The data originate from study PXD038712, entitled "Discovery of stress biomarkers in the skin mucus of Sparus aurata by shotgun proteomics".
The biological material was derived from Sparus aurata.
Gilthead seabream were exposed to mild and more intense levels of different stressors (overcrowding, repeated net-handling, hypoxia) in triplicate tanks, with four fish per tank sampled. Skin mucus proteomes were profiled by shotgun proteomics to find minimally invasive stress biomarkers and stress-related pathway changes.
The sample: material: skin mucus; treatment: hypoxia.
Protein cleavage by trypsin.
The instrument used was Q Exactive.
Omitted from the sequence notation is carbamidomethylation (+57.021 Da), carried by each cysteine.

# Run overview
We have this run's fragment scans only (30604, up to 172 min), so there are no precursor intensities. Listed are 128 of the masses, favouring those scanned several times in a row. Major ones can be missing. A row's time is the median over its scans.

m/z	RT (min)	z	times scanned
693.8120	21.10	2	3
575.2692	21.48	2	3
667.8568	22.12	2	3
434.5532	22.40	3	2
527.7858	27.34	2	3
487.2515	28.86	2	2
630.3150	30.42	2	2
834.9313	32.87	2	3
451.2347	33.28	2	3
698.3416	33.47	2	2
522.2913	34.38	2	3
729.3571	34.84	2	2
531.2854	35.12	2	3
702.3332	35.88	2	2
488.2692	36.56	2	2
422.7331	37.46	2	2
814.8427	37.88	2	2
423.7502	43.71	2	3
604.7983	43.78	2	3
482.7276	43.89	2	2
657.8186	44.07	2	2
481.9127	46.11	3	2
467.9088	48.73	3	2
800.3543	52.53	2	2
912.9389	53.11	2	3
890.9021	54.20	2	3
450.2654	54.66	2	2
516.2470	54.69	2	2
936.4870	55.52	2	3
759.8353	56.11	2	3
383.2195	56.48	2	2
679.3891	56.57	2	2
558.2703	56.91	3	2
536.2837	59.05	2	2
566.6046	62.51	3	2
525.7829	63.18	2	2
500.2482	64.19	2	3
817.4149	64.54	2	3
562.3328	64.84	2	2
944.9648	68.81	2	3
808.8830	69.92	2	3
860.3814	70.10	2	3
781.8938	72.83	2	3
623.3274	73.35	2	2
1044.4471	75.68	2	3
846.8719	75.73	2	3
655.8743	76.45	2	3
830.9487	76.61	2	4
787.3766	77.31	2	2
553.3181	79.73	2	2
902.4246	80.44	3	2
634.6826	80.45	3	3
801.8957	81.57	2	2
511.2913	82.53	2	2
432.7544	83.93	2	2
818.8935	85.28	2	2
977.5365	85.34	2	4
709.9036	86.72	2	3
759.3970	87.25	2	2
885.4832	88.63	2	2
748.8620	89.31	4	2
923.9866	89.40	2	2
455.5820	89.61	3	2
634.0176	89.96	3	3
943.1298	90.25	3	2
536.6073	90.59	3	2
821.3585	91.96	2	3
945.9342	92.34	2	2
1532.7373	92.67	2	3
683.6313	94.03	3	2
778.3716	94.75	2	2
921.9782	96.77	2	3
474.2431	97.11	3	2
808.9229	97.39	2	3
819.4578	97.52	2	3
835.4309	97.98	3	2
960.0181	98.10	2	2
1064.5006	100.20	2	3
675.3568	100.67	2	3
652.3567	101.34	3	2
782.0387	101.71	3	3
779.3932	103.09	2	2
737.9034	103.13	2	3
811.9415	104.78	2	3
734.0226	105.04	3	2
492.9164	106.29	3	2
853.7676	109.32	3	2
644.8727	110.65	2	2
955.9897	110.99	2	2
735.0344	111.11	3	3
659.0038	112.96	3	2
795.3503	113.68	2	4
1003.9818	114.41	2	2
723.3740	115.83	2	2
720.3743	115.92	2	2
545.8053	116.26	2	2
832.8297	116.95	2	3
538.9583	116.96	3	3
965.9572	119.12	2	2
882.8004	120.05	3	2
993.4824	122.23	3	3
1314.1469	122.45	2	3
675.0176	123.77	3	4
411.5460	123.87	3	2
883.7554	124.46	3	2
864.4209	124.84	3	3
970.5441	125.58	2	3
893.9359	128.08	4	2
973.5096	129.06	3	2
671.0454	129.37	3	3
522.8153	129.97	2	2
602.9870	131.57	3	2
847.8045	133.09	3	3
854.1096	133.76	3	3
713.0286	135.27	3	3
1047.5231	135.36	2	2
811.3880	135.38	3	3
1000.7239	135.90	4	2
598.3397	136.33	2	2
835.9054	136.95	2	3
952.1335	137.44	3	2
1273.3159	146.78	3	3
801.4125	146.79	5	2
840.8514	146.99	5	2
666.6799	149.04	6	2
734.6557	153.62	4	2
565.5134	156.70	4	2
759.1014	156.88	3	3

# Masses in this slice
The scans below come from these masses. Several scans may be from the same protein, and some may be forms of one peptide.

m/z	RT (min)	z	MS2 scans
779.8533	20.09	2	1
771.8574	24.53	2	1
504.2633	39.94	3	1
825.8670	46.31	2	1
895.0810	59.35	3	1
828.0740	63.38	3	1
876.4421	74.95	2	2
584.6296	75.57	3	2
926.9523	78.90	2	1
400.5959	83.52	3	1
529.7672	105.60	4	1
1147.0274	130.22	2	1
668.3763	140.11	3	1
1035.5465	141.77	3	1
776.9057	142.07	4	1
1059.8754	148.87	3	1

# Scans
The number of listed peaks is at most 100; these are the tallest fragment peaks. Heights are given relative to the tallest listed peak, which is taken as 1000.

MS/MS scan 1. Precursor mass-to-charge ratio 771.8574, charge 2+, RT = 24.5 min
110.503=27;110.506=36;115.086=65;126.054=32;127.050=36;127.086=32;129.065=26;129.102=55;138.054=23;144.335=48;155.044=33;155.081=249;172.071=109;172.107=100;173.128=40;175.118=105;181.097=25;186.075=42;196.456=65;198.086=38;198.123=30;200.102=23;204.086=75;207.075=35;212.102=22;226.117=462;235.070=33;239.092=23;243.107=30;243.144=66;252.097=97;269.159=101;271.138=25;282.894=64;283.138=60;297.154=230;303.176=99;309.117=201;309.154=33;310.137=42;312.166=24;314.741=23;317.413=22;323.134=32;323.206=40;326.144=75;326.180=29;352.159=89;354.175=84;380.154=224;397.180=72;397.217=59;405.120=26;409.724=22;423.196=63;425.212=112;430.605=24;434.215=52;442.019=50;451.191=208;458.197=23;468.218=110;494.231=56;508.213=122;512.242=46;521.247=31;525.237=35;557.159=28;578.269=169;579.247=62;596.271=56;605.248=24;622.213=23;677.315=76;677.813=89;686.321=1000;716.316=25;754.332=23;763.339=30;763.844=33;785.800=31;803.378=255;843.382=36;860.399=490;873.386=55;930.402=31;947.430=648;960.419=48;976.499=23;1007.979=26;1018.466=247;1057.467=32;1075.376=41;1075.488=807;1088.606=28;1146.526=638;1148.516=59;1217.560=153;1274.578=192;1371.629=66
Peptide call: GNPGAAGASGPQGSMGAR
Probability: 98%
Identified fragments: [(175.118, "y1 +R"), (303.176, "y3 +GA"), (434.215, "y4 +M"), (521.247, "y5 +S"), (578.269, "y6 +G"), (803.378, "y8 +PQ"), (860.399, "y9 +G"), (947.430, "y10 +S"), (1018.466, "y11 +A"), (1075.488, "y12 +G"), (1146.526, "y13 +A"), (1217.560, "y14 +A"), (1274.578, "y15 +G"), (1371.629, "y16 +P"), (686.321, "y16++"), (172.071, "b2 +GN"), (326.144, "b4 +PG"), (397.180, "b5 +A"), (468.218, "b6 +A"), (525.237, "b7 +G"), (596.271, "b8 +A"), (930.402, "y10-NH3"), (677.315, "y16-H2O++"), (677.813, "y16-NH3++"), (155.044, "b2-NH3"), (252.097, "b3-NH3"), (309.117, "b4-NH3"), (380.154, "b5-NH3"), (451.191, "b6-NH3"), (508.213, "b7-NH3"), (579.247, "b8-NH3"), (763.339, "p-NH3++"), (127.086, "int PG-CO"), (129.065, "int GA"), (155.081, "int PG"), (198.123, "int PQ-CO"), (200.102, "int GAA"), (212.102, "int NP"), (226.117, "int PQ"), (271.138, "int AAGA"), (283.138, "int GPQ"), (297.154, "int PGAA"), (354.175, "int PGAAG"), (425.212, "int PGAAGA"), (763.844, "p-NH3++ isotope")]

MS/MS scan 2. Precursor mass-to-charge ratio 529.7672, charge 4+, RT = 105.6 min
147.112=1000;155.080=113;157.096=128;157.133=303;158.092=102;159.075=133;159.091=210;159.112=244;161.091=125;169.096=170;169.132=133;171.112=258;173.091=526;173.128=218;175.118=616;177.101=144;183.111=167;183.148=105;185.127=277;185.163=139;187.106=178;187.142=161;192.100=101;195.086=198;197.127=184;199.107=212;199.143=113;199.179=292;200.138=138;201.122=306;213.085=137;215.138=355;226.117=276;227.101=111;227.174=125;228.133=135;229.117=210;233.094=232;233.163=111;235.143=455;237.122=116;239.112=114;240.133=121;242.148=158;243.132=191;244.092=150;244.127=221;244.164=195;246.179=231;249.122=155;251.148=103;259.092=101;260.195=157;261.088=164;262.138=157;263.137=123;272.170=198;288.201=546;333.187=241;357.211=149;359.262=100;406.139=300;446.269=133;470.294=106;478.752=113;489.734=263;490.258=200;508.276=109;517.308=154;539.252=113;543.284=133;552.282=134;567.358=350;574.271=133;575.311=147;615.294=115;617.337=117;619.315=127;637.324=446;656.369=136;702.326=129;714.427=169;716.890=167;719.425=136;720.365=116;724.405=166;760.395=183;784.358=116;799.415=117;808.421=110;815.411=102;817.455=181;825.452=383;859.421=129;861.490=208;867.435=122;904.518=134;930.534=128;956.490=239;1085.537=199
Peptide call: TALDKIEEMEMTNNHLVK
Probability: 90%
Identified fragments: [(147.112, "y1 +K"), (246.179, "y2 +V"), (359.262, "y3 +L"), (724.405, "y6 +NNH"), (825.452, "y7 +T"), (956.490, "y8 +M"), (478.752, "y8++"), (1085.537, "y9 +E"), (173.091, "b2 +TA"), (808.421, "y7-NH3"), (155.080, "b2-H2O")]

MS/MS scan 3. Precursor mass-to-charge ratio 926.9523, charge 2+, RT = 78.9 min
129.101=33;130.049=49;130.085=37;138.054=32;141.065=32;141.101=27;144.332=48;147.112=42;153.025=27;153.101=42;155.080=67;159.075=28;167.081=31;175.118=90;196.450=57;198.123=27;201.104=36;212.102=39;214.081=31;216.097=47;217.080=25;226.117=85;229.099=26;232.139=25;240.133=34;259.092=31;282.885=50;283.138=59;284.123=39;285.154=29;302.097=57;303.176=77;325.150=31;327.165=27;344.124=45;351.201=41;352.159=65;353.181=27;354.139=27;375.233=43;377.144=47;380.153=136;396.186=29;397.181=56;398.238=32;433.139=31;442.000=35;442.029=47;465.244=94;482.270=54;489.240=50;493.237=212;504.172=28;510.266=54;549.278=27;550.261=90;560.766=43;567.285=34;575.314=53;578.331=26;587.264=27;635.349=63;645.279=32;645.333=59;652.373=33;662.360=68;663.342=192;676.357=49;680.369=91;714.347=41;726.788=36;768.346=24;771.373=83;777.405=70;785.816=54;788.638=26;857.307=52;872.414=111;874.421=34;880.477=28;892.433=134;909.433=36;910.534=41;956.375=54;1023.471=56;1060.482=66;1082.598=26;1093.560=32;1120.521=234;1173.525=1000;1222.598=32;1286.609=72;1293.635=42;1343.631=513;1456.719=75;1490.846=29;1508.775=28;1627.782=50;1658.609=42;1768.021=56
Peptide call: GPAGNIGLPGM(+15.99)TGPQGEAGR
Probability: 95%
Competing matches: GPAGNIGLP(+15.99)GMTGPQGEAGR, 5%
Too few site-determining ions to place the modification firmly.
Identified fragments, taking the likeliest candidate: [(175.118, "y1 +R"), (232.139, "y2 +G"), (303.176, "y3 +A"), (489.240, "y5 +GE"), (714.347, "y7 +PQ"), (771.373, "y8 +G"), (872.414, "y9 +T"), (1173.525, "y12 +PGM(+15.99)"), (587.264, "y12++"), (1286.609, "y13 +L"), (1343.631, "y14 +G"), (1456.719, "y15 +I"), (1627.782, "y17 +GN"), (155.080, "b2 +GP"), (226.117, "b3 +A"), (283.138, "b4 +G"), (397.181, "b5 +N"), (510.266, "b6 +I"), (567.285, "b7 +G"), (680.369, "b8 +L"), (380.153, "b5-NH3"), (493.237, "b6-NH3"), (549.278, "b7-H2O"), (550.261, "b7-NH3"), (662.360, "b8-H2O"), (663.342, "b8-NH3"), (198.123, "a3"), (482.270, "a6"), (652.373, "a8"), (141.065, "int TG-H2O"), (159.075, "int TG"), (285.154, "int GNI"), (398.238, "int NIGL")]

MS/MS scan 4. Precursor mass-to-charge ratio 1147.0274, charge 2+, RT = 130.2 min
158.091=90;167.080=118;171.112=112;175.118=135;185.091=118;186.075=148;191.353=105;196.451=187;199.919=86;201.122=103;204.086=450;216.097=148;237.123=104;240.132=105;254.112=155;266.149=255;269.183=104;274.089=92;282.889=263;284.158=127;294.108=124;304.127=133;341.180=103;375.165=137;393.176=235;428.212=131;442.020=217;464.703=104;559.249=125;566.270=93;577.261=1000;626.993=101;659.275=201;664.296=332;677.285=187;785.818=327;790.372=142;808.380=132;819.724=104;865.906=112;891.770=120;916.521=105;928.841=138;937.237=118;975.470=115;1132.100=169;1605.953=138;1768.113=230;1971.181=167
Peptide call: not identified

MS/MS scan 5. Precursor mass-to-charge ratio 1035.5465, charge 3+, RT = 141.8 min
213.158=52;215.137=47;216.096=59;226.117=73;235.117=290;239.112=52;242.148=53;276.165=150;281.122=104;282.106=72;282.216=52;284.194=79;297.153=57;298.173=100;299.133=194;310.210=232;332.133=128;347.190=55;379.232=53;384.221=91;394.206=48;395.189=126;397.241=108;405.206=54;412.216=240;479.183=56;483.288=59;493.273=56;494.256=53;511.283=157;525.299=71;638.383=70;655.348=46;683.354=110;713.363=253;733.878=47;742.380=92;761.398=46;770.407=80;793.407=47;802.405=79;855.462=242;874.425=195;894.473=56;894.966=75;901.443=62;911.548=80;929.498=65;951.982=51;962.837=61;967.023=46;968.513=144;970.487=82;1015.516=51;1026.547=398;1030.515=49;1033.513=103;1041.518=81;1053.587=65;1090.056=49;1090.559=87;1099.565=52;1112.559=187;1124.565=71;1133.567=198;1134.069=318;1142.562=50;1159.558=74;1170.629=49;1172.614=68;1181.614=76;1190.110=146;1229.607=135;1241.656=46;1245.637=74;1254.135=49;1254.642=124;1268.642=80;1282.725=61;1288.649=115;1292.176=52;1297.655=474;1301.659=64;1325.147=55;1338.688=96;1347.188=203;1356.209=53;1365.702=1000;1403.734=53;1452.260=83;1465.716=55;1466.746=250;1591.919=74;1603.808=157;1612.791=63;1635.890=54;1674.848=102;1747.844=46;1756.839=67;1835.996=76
Peptide call: NSPLVSQLSLYDIAHTPGVAADLSHIETR
Probability: 90%
Identified fragments: [(276.165, "y2 +TR"), (405.206, "y3 +E"), (655.348, "y5 +HI"), (742.380, "y6 +S"), (855.462, "y7 +L"), (970.487, "y8 +D"), (1041.518, "y9 +A"), (1112.559, "y10 +A"), (1268.642, "y12 +GV"), (1365.702, "y13 +P"), (683.354, "y13++"), (1466.746, "y14 +T"), (733.878, "y14++"), (1603.808, "y15 +H"), (802.405, "y15++"), (1674.848, "y16 +A"), (894.473, "y17++ +I"), (951.982, "y18++ +D"), (1033.513, "y19++ +Y"), (1090.056, "y20++ +L"), (1133.567, "y21++ +S"), (1190.110, "y22++ +L"), (1254.135, "y23++ +Q"), (1297.655, "y24++ +S"), (1347.188, "y25++ +V"), (1403.734, "y26++ +L"), (1452.260, "y27++ +P"), (968.513, "y27+++"), (299.133, "b3 +NSP"), (412.216, "b4 +L"), (511.283, "b5 +V"), (793.407, "y15-H2O++"), (1124.565, "y21-H2O++"), (1245.637, "y23-NH3++"), (1288.649, "y24-H2O++"), (1338.688, "y25-NH3++"), (281.122, "b3-H2O"), (282.106, "b3-NH3"), (394.206, "b4-H2O"), (395.189, "b4-NH3"), (493.273, "b5-H2O"), (494.256, "b5-NH3"), (384.221, "a4"), (483.288, "a5"), (213.158, "int LV"), (216.096, "int SQ"), (239.112, "int HT"), (242.148, "int QL"), (298.173, "int SPL"), (310.210, "int PLV"), (397.241, "int SPLV"), (525.299, "int PLVSQ"), (638.383, "int PLVSQL"), (1090.559, "y20++ isotope"), (1134.069, "y21++ isotope"), (1254.642, "y23++ isotope")]

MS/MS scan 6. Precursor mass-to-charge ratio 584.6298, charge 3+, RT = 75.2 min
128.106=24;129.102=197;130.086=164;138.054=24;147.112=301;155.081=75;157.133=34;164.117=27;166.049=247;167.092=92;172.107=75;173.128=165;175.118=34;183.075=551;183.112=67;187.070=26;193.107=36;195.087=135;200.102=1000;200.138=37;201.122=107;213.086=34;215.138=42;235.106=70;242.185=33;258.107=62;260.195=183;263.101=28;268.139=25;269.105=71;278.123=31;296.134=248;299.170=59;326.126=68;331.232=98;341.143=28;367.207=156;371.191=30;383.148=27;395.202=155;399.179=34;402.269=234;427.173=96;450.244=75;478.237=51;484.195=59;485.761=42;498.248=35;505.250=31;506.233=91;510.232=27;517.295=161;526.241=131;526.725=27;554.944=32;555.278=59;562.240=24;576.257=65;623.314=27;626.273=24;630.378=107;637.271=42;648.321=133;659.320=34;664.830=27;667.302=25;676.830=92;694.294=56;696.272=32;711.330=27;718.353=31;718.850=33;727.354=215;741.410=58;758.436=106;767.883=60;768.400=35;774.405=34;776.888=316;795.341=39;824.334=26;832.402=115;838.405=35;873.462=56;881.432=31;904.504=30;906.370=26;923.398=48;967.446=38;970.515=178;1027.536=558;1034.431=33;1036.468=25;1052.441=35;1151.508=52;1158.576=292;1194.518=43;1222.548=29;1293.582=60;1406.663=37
Peptide call: AQVTGHMGPDQLDAALK
Probability: 99%
Identified fragments: [(147.112, "y1 +K"), (260.195, "y2 +L"), (331.232, "y3 +A"), (402.269, "y4 +A"), (517.295, "y5 +D"), (630.378, "y6 +L"), (758.436, "y7 +Q"), (873.462, "y8 +D"), (970.515, "y9 +P"), (485.761, "y9++"), (1027.536, "y10 +G"), (1158.576, "y11 +M"), (648.321, "y12++ +H"), (676.830, "y13++ +G"), (727.354, "y14++ +T"), (776.888, "y15++ +V"), (200.102, "b2 +AQ"), (299.170, "b3 +V"), (711.330, "b14++"), (129.102, "y1-H2O"), (130.086, "y1-NH3"), (242.185, "y2-H2O"), (741.410, "y7-NH3"), (718.353, "y14-H2O++"), (767.883, "y15-H2O++"), (832.402, "y16-NH3++"), (183.075, "b2-NH3"), (172.107, "a2"), (155.081, "int GP"), (167.092, "int GH-CO"), (173.128, "int VT-CO"), (183.112, "int VT-H2O"), (187.070, "int DA"), (195.087, "int GH"), (201.122, "int VT"), (213.086, "int PD"), (258.107, "int DAA"), (269.105, "int HM"), (278.123, "int TGH-H2O"), (296.134, "int TGH"), (326.126, "int GHM"), (341.143, "int PDQ"), (371.191, "int LDAA"), (383.148, "int GHMG"), (395.202, "int VTGH"), (427.173, "int TGHM"), (718.850, "y14-H2O++ isotope")]

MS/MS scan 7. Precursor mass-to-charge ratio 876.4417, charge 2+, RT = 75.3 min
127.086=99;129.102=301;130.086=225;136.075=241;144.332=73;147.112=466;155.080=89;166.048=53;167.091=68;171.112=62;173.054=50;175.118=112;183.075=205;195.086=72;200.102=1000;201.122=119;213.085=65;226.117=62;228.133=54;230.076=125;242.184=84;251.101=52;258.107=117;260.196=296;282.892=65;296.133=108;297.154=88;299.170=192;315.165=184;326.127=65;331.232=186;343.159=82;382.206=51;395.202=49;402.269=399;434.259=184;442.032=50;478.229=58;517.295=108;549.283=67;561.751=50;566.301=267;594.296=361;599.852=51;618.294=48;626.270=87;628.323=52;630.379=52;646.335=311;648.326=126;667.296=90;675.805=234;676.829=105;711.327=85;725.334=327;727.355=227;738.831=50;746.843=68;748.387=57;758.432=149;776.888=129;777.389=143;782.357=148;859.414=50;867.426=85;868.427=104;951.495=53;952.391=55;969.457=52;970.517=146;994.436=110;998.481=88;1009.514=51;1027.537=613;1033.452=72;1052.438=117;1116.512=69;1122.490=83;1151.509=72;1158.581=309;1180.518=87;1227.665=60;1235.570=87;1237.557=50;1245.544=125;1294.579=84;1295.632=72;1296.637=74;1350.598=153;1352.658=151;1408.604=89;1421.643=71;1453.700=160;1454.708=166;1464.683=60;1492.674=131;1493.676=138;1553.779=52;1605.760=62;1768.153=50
Same neutral mass as scan 6, at another charge and at about the same time. Shared peaks include scan 6's y7, y9, y10, y11, y12++, y13++, y14++ and y15++.
Peptide call: AQVTGHMGPDQLDAALK
Probability: 99%
Identified fragments: [(147.112, "y1 +K"), (260.196, "y2 +L"), (331.232, "y3 +A"), (402.269, "y4 +A"), (517.295, "y5 +D"), (630.379, "y6 +L"), (758.432, "y7 +Q"), (970.517, "y9 +PD"), (1027.537, "y10 +G"), (1158.581, "y11 +M"), (1295.632, "y12 +H"), (648.326, "y12++"), (1352.658, "y13 +G"), (676.829, "y13++"), (1453.700, "y14 +T"), (727.355, "y14++"), (776.888, "y15++ +V"), (200.102, "b2 +AQ"), (299.170, "b3 +V"), (594.296, "b6 +TGH"), (725.334, "b7 +M"), (782.357, "b8 +G"), (994.436, "b10 +PD"), (1122.490, "b11 +Q"), (561.751, "b11++"), (1235.570, "b12 +L"), (618.294, "b12++"), (1350.598, "b13 +D"), (675.805, "b13++"), (1421.643, "b14 +A"), (711.327, "b14++"), (1492.674, "b15 +A"), (746.843, "b15++"), (1605.760, "b16 +L"), (129.102, "y1-H2O"), (130.086, "y1-NH3"), (242.184, "y2-H2O"), (183.075, "b2-NH3"), (382.206, "b4-H2O"), (667.296, "b13-NH3++"), (566.301, "a6"), (1464.683, "a15"), (867.426, "p-H2O++"), (127.086, "int GP-CO"), (155.080, "int GP"), (167.091, "int GH-CO"), (195.086, "int GH"), (201.122, "int VT"), (213.085, "int PD"), (228.133, "int QV"), (258.107, "int DAA"), (296.133, "int TGH"), (326.127, "int GHM"), (395.202, "int VTGH"), (777.389, "y15++ isotope"), (1296.637, "y12 isotope"), (1454.708, "y14 isotope"), (1493.676, "b15 isotope")]

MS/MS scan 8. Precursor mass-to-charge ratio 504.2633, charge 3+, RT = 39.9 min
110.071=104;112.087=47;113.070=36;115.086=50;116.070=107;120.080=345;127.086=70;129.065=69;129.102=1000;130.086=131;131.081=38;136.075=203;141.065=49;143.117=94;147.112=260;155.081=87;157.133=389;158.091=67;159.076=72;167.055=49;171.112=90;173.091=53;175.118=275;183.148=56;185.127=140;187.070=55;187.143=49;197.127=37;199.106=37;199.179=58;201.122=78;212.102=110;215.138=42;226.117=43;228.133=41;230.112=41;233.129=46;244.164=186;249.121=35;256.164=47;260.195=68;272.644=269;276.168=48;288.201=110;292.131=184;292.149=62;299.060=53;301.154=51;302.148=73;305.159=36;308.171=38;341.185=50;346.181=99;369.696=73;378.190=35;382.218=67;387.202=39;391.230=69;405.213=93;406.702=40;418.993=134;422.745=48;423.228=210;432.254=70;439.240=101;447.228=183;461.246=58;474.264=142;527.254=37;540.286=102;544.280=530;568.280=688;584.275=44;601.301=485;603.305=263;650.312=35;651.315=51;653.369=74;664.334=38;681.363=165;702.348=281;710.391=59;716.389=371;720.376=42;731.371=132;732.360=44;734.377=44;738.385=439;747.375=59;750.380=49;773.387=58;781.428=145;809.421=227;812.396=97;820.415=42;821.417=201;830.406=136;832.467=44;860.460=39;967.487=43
Peptide call: RGPAGELGATGPTGNR
Probability: 99%
Identified fragments: [(175.118, "y1 +R"), (346.181, "y3 +GN"), (447.228, "y4 +T"), (544.280, "y5 +P"), (272.644, "y5++"), (601.301, "y6 +G"), (301.154, "y6++"), (702.348, "y7 +T"), (773.387, "y8 +A"), (830.406, "y9 +G"), (382.218, "b4"), (439.240, "b5 +G"), (568.280, "b6 +E"), (681.363, "b7 +L"), (341.185, "b7++"), (738.385, "b8 +G"), (369.696, "b8++"), (809.421, "b9 +A"), (405.213, "b9++"), (967.487, "b11 +TG"), (158.091, "y1-NH3"), (527.254, "y5-NH3"), (584.275, "y6-NH3"), (292.149, "y6-H2O++"), (378.190, "y8-H2O++"), (812.396, "y9-H2O"), (406.702, "y9-H2O++"), (664.334, "b7-NH3"), (720.376, "b8-H2O"), (540.286, "a6"), (653.369, "a7"), (710.391, "a8"), (781.428, "a9"), (127.086, "int GP-CO"), (129.065, "int AG"), (131.081, "int TG-CO"), (141.065, "int TG-H2O"), (143.117, "int LG-CO"), (155.081, "int GP"), (159.076, "int TG"), (171.112, "int LG"), (173.091, "int AT"), (187.070, "int GE"), (199.106, "int PT"), (212.102, "int GAT-H2O"), (226.117, "int GPA"), (230.112, "int GAT"), (112.087, "imm. R-NH3")]

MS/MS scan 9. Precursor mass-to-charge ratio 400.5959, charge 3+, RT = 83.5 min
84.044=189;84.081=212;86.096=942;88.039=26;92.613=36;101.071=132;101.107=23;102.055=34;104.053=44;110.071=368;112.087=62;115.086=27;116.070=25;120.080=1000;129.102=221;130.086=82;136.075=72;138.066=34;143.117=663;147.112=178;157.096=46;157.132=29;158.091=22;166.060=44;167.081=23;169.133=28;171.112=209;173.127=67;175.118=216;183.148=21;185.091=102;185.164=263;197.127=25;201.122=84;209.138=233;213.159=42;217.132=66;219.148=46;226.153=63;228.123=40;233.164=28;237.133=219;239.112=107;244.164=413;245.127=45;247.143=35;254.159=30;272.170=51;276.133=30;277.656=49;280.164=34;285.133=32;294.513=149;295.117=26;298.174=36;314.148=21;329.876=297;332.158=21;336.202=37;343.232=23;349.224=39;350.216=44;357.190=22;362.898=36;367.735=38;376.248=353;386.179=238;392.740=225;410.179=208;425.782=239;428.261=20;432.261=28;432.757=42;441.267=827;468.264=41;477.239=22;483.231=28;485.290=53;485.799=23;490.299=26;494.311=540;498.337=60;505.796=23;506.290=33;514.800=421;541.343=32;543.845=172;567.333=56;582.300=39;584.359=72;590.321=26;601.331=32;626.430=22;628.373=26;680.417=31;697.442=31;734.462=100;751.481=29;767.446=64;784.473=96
Peptide call: LVHVPRPLLR
Probability: 99%
Identified fragments: [(175.118, "y1 +R"), (498.337, "y4 +PLL"), (751.481, "y6 +PR"), (376.248, "y6++"), (425.782, "y7++ +V"), (494.311, "y8++ +H"), (329.876, "y8+++"), (543.845, "y9++ +V"), (362.898, "y9+++"), (213.159, "b2 +LV"), (350.216, "b3 +H"), (158.091, "y1-NH3"), (734.462, "y6-NH3"), (367.735, "y6-NH3++"), (485.799, "y8-NH3++"), (185.164, "a2"), (336.202, "int VHV"), (86.096, "imm. L/I"), (110.071, "imm. H"), (112.087, "imm. R-NH3")]

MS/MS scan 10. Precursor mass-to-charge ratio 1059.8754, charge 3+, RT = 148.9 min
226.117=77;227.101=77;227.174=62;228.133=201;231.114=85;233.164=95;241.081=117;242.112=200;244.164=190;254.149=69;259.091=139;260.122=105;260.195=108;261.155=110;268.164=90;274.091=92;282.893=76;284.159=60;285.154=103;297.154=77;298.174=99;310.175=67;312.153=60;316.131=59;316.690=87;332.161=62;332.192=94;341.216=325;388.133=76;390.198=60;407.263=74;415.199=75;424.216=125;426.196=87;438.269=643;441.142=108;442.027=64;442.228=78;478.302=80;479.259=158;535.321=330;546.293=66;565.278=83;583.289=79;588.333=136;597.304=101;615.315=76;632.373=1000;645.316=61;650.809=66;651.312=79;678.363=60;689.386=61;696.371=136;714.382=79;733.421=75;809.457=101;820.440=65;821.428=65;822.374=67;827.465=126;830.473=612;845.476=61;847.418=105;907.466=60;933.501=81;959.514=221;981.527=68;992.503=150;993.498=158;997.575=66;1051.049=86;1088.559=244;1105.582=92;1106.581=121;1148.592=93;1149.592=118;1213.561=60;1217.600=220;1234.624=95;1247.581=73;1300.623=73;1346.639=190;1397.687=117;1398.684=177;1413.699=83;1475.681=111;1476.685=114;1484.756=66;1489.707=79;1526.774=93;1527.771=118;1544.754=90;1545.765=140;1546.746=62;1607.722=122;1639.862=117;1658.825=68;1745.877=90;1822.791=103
Peptide call: not identified

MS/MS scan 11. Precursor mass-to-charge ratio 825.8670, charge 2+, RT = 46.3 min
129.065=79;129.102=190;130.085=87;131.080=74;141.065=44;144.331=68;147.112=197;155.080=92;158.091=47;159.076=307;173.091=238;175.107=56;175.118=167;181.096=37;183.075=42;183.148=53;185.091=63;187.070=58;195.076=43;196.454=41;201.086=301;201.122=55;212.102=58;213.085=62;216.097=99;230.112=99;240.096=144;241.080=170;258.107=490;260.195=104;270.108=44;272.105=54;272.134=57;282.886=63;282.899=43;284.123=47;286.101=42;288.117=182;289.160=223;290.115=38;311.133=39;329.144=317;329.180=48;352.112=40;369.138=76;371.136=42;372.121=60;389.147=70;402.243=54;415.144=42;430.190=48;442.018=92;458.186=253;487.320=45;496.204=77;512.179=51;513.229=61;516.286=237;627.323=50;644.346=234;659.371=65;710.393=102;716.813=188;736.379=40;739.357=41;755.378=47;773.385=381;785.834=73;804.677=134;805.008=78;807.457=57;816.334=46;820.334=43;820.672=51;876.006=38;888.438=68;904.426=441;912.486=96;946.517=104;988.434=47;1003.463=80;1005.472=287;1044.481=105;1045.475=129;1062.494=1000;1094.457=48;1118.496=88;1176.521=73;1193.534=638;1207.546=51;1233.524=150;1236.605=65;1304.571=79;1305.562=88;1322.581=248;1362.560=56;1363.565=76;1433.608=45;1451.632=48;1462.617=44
Peptide call: AEQEMGTMEQNINR
Probability: 99%
Identified fragments: [(175.118, "y1 +R"), (289.160, "y2 +N"), (402.243, "y3 +I"), (516.286, "y4 +N"), (644.346, "y5 +Q"), (773.385, "y6 +E"), (904.426, "y7 +M"), (1005.472, "y8 +T"), (1062.494, "y9 +G"), (1193.534, "y10 +M"), (1322.581, "y11 +E"), (201.086, "b2 +AE"), (329.144, "b3 +Q"), (458.186, "b4 +E"), (1362.560, "b12"), (158.091, "y1-NH3"), (272.134, "y2-NH3"), (627.323, "y5-NH3"), (755.378, "y6-H2O"), (1044.481, "y9-H2O"), (1045.475, "y9-NH3"), (1304.571, "y11-H2O"), (1433.608, "y12-NH3"), (716.813, "y12-H2O++"), (183.075, "b2-H2O"), (311.133, "b3-H2O"), (173.091, "a2"), (430.190, "a4"), (230.112, "int EQ-CO"), (240.096, "int EQ-H2O"), (258.107, "int EQ"), (272.105, "int MGT-H2O"), (290.115, "int MGT"), (371.136, "int QEM-H2O"), (389.147, "int QEM"), (1363.565, "b12 isotope")]
Apparently also in the isolation window: TGEEDDDDNGDNLLK [z=2] - y1 147.112, b2 159.076, y2 260.195, b3 288.117, y4 487.320, y6 659.371, y8 888.438, y9 1003.463, y10 1118.496, y11 1233.524

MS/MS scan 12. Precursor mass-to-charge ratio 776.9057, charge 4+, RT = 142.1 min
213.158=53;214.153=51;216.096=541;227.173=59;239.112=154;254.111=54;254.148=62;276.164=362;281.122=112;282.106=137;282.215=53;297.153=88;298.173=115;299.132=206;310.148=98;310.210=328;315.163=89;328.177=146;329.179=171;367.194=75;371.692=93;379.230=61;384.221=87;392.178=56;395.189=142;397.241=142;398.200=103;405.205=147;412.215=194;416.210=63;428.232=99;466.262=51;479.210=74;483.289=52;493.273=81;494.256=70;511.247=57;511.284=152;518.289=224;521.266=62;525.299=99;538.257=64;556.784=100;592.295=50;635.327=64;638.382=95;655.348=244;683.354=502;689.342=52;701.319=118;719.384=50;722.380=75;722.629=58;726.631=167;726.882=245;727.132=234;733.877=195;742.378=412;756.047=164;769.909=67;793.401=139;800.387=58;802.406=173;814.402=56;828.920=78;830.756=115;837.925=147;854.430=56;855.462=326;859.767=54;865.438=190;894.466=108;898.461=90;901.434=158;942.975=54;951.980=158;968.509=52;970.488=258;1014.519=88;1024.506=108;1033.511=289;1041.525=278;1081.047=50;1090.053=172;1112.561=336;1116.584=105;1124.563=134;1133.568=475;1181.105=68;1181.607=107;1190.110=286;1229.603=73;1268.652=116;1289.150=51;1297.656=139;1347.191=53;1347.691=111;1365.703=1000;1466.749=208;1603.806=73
The same neutral mass as scan 5, in a different charge state and at about the same time. Shared peaks include scan 5's y18++, y19++, y20++, y21++, y22++, y24++, y25++ and y27+++.
Peptide call: NSPLVSQLSLYDIAHTPGVAADLSHIETR
Probability: 99%
Identified fragments: [(276.164, "y2 +TR"), (405.205, "y3 +E"), (518.289, "y4 +I"), (655.348, "y5 +H"), (328.177, "y5++"), (742.378, "y6 +S"), (371.692, "y6++"), (855.462, "y7 +L"), (428.232, "y7++"), (970.488, "y8 +D"), (1041.525, "y9 +A"), (521.266, "y9++"), (1112.561, "y10 +A"), (556.784, "y10++"), (1268.652, "y12 +GV"), (1365.703, "y13 +P"), (683.354, "y13++"), (1466.749, "y14 +T"), (733.877, "y14++"), (1603.806, "y15 +H"), (802.406, "y15++"), (837.925, "y16++ +A"), (894.466, "y17++ +I"), (951.980, "y18++ +D"), (1033.511, "y19++ +Y"), (689.342, "y19+++"), (1090.053, "y20++ +L"), (1133.568, "y21++ +S"), (756.047, "y21+++"), (1190.110, "y22++ +L"), (1297.656, "y24++ +SQ"), (865.438, "y24+++"), (1347.191, "y25++ +V"), (898.461, "y25+++"), (968.509, "y27+++ +PL"), (726.631, "y27++++"), (299.132, "b3 +NSP"), (412.215, "b4 +L"), (511.284, "b5 +V"), (1024.506, "y9-NH3"), (1347.691, "y13-H2O"), (793.401, "y15-H2O++"), (828.920, "y16-H2O++"), (942.975, "y18-H2O++"), (1081.047, "y20-H2O++"), (1124.563, "y21-H2O++"), (1181.105, "y22-H2O++"), (1181.607, "y22-NH3++"), (1289.150, "y24-NH3++"), (281.122, "b3-H2O"), (282.106, "b3-NH3"), (395.189, "b4-NH3"), (493.273, "b5-H2O"), (494.256, "b5-NH3"), (384.221, "a4"), (483.289, "a5"), (213.158, "int LV"), (216.096, "int SQ"), (239.112, "int HT"), (254.148, "int PGV"), (297.153, "int VSQ-H2O"), (298.173, "int SPL"), (310.148, "int AHT"), (310.210, "int PLV"), (315.163, "int VSQ"), (329.179, "int SQL"), (392.178, "int LYD"), (397.241, "int SPLV"), (416.210, "int SQLS"), (479.210, "int SLYD"), (511.247, "int PGVAAD"), (525.299, "int PLVSQ"), (638.382, "int PLVSQL"), (726.882, "y27++++ isotope"), (727.132, "y27++++ 2nd isotope")]

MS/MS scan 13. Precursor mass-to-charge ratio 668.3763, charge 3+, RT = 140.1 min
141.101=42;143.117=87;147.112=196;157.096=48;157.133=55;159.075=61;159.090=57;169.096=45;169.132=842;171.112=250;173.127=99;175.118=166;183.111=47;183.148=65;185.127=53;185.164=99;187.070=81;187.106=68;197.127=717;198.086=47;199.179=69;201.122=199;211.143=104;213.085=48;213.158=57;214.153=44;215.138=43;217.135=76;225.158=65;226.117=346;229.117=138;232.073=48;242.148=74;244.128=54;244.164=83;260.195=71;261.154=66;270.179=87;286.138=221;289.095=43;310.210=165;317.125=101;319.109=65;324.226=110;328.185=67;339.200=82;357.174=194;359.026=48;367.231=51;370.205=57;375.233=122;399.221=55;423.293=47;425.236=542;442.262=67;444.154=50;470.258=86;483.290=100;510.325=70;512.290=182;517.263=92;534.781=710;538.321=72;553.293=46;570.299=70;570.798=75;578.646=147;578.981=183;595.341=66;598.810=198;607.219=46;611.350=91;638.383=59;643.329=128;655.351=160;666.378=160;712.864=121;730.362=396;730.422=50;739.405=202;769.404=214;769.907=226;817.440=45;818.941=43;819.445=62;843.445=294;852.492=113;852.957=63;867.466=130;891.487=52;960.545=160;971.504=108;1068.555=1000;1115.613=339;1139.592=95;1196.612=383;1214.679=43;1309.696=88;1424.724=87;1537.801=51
Peptide call: LGVPVLDIGAPQLSMHSIR
Probability: 99%
Identified fragments: [(175.118, "y1 +R"), (375.233, "y3 +SI"), (512.290, "y4 +H"), (643.329, "y5 +M"), (730.362, "y6 +S"), (843.445, "y7 +L"), (971.504, "y8 +Q"), (1068.555, "y9 +P"), (534.781, "y9++"), (1139.592, "y10 +A"), (570.299, "y10++"), (1196.612, "y11 +G"), (598.810, "y11++"), (1309.696, "y12 +I"), (655.351, "y12++"), (1424.724, "y13 +D"), (712.864, "y13++"), (1537.801, "y14 +L"), (769.404, "y14++"), (818.941, "y15++ +V"), (867.466, "y16++ +P"), (578.646, "y16+++"), (171.112, "b2 +LG"), (270.179, "b3 +V"), (367.231, "b4 +P"), (357.174, "y6-NH3++"), (143.117, "a2"), (226.117, "int GAP"), (242.148, "int IGA"), (286.138, "int DIG"), (310.210, "int PVL"), (328.185, "int VLD"), (339.200, "int PQL"), (399.221, "int LDIG"), (425.236, "int PVLD"), (538.321, "int PVLDI"), (595.341, "int PVLDIG"), (570.798, "y10++ isotope"), (578.981, "y16+++ isotope"), (769.907, "y14++ isotope"), (819.445, "y15++ isotope")]

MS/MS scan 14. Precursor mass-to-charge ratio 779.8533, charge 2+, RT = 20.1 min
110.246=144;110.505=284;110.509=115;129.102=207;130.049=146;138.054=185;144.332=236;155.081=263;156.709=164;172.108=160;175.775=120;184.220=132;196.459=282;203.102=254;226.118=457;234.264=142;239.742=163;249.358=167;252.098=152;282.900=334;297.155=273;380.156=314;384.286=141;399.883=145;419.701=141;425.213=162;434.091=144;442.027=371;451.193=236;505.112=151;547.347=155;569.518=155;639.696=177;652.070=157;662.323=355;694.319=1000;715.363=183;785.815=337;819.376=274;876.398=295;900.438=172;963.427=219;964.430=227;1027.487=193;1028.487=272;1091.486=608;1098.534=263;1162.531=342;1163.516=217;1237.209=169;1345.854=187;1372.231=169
Relative to scan 1, the neutral mass is about 15.99 Da heavier. Shifted by that mass: scan 1's y8 to 819.376, y9 to 876.398, y10 to 963.427, y12 to 1091.486, y13 to 1162.531.
Peptide call: GNPGAAGASGPQGSM(+15.99)GAR
Probability: 90%
Identified fragments: [(819.376, "y8"), (876.398, "y9 +G"), (963.427, "y10 +S"), (1091.486, "y12 +GA"), (1162.531, "y13 +A"), (694.319, "y16++ +PGA"), (1027.487, "y12-CH4SO"), (662.323, "y16-CH4SO++"), (252.098, "b3-NH3"), (380.156, "b5-NH3"), (451.193, "b6-NH3"), (226.118, "int PGA"), (297.155, "int PGAA"), (425.213, "int PGAAGA"), (964.430, "y10 isotope")]

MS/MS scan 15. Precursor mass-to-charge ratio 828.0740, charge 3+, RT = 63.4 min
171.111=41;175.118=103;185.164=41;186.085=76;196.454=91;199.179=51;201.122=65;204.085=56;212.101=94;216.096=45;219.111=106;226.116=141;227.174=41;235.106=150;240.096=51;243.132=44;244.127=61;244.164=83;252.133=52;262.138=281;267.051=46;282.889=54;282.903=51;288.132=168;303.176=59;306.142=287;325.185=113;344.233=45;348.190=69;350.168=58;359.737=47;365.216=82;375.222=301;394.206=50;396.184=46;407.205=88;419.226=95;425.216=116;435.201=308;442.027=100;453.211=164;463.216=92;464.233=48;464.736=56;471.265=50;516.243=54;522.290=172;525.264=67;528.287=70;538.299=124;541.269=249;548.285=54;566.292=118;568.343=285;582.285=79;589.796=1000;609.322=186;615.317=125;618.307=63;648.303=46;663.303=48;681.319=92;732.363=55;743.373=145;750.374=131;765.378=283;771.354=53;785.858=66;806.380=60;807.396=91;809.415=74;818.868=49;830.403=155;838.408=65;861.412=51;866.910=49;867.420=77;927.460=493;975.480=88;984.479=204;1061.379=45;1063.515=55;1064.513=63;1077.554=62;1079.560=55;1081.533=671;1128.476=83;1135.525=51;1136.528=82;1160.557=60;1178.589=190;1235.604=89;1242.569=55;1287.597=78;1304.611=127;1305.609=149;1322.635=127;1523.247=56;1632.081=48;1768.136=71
Peptide call: GELGPAGPAGPAGQSGPPGPSGASGPAGAR
Probability: 99%
Identified fragments: [(175.118, "y1 +R"), (303.176, "y3 +GA"), (471.265, "y5 +PA"), (528.287, "y6 +G"), (615.317, "y7 +S"), (743.373, "y9 +GA"), (830.403, "y10 +S"), (927.460, "y11 +P"), (464.233, "y11++"), (984.479, "y12 +G"), (1081.533, "y13 +P"), (541.269, "y13++"), (1178.589, "y14 +P"), (589.796, "y14++"), (1235.604, "y15 +G"), (618.307, "y15++"), (1322.635, "y16 +S"), (838.408, "y20++"), (866.910, "y21++ +G"), (1063.515, "y26++"), (525.264, "b6"), (582.285, "b7 +G"), (750.374, "b9 +PA"), (807.396, "b10 +G"), (975.480, "b12 +PA"), (1160.557, "b14 +GQ"), (1304.611, "b16 +SG"), (1064.513, "y13-NH3"), (1305.609, "y16-NH3"), (732.363, "b9-H2O"), (1287.597, "b16-NH3"), (171.111, "int LG"), (186.085, "int GQ"), (216.096, "int QS"), (226.116, "int GPA"), (243.132, "int EL"), (252.133, "int GPP"), (394.206, "int PAGPA"), (396.184, "int PGPSG"), (464.736, "y11++ isotope")]

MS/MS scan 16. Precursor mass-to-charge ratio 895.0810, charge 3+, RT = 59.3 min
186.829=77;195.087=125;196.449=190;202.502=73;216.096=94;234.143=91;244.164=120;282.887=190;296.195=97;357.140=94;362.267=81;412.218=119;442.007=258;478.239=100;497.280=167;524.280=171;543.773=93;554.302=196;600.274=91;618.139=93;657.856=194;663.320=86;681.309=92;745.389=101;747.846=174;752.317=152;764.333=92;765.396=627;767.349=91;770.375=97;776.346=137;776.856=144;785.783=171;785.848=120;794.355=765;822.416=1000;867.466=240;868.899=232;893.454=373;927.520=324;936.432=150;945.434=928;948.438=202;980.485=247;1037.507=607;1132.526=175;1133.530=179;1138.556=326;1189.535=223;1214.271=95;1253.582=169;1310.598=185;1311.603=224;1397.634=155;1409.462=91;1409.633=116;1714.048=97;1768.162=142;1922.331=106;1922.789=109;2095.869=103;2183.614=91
Peptide call: GHP(+15.99)GLQGMPGPSGPSGDTGSAGPNGPAGPR
Probability: 70%
Competing matches: GHPGLQGM(+15.99)PGPSGPSGDTGSAGPNGPAGPR, 25%
Too few site-determining ions to place the modification firmly.
Identified fragments, taking the likeliest candidate: [(497.280, "y5"), (554.302, "y6 +G"), (765.396, "y8 +PN"), (822.416, "y9 +G"), (893.454, "y10 +A"), (980.485, "y11 +S"), (1037.507, "y12 +G"), (1138.556, "y13 +T"), (1253.582, "y14 +D"), (1310.598, "y15 +G"), (1397.634, "y16 +S"), (747.846, "y17++ +P"), (945.434, "y22++"), (195.087, "b2 +GH"), (478.239, "b5 +P(+15.99)GL"), (663.320, "b7 +QG"), (794.355, "b8 +M"), (948.438, "b10 +PG"), (1189.535, "b13 +PSG"), (767.349, "y18-H2O++"), (936.432, "y22-H2O++"), (764.333, "b17-H2O++"), (216.096, "int GSA"), (357.140, "int PSGD"), (412.218, "int P(+15.99)GLQ"), (600.274, "int P(+15.99)GLQGM"), (1311.603, "y15 isotope")]

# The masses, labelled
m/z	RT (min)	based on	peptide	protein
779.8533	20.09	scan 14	GNPGAAGASGPQGSM(+15.99)GAR	COL1A2
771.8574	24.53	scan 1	GNPGAAGASGPQGSMGAR	COL1A2
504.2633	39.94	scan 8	RGPAGELGATGPTGNR	COL1A2
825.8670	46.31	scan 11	AEQEMGTMEQNINR	LRRFIP2
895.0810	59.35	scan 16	GHP(+15.99)GLQGMPGPSGPSGDTGSAGPNGPAGPR (site uncertain)	COL1A2
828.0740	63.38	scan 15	GELGPAGPAGPAGQSGPPGPSGASGPAGAR	COL1A2
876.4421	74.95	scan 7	AQVTGHMGPDQLDAALK	MDH2
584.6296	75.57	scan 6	AQVTGHMGPDQLDAALK	MDH2
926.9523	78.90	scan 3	GPAGNIGLPGM(+15.99)TGPQGEAGR (site uncertain)	COL1A2
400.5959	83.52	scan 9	LVHVPRPLLR	DNPEP
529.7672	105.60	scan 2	TALDKIEEMEMTNNHLVK	LRRFIP2
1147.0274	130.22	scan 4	unassigned	-
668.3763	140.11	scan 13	LGVPVLDIGAPQLSMHSIR	DNPEP
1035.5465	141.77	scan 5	NSPLVSQLSLYDIAHTPGVAADLSHIETR	MDH2
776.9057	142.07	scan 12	NSPLVSQLSLYDIAHTPGVAADLSHIETR	MDH2
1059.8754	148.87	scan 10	unassigned	-

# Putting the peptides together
- Scans 1, 3, 8, 14, 15 and 16: 5 peptides of Collagen, type I, alpha 2 (COL1A2, A0A671TPX8). These scans cover residues 372-387, 583-600, 739-768, 898-917 and 1015-1044 of its 1352 residues.
- Scans 2 and 11: 2 peptides of Leucine-rich repeat flightless-interacting protein 2 (LRRFIP2, A0A671XM37). These scans cover residues 671-684 and 719-736 of its 752 residues.
- Scans 5, 6, 7 and 12: 2 peptides of Malate dehydrogenase (MDH2, A0A671X6Z0). These scans cover residues 45-90 of its 197 residues.
- Scans 9 and 13: 2 peptides of Aspartyl aminopeptidase (DNPEP, A0A671YVA6). These scans cover residues 156-165 and 429-447 of its 479 residues.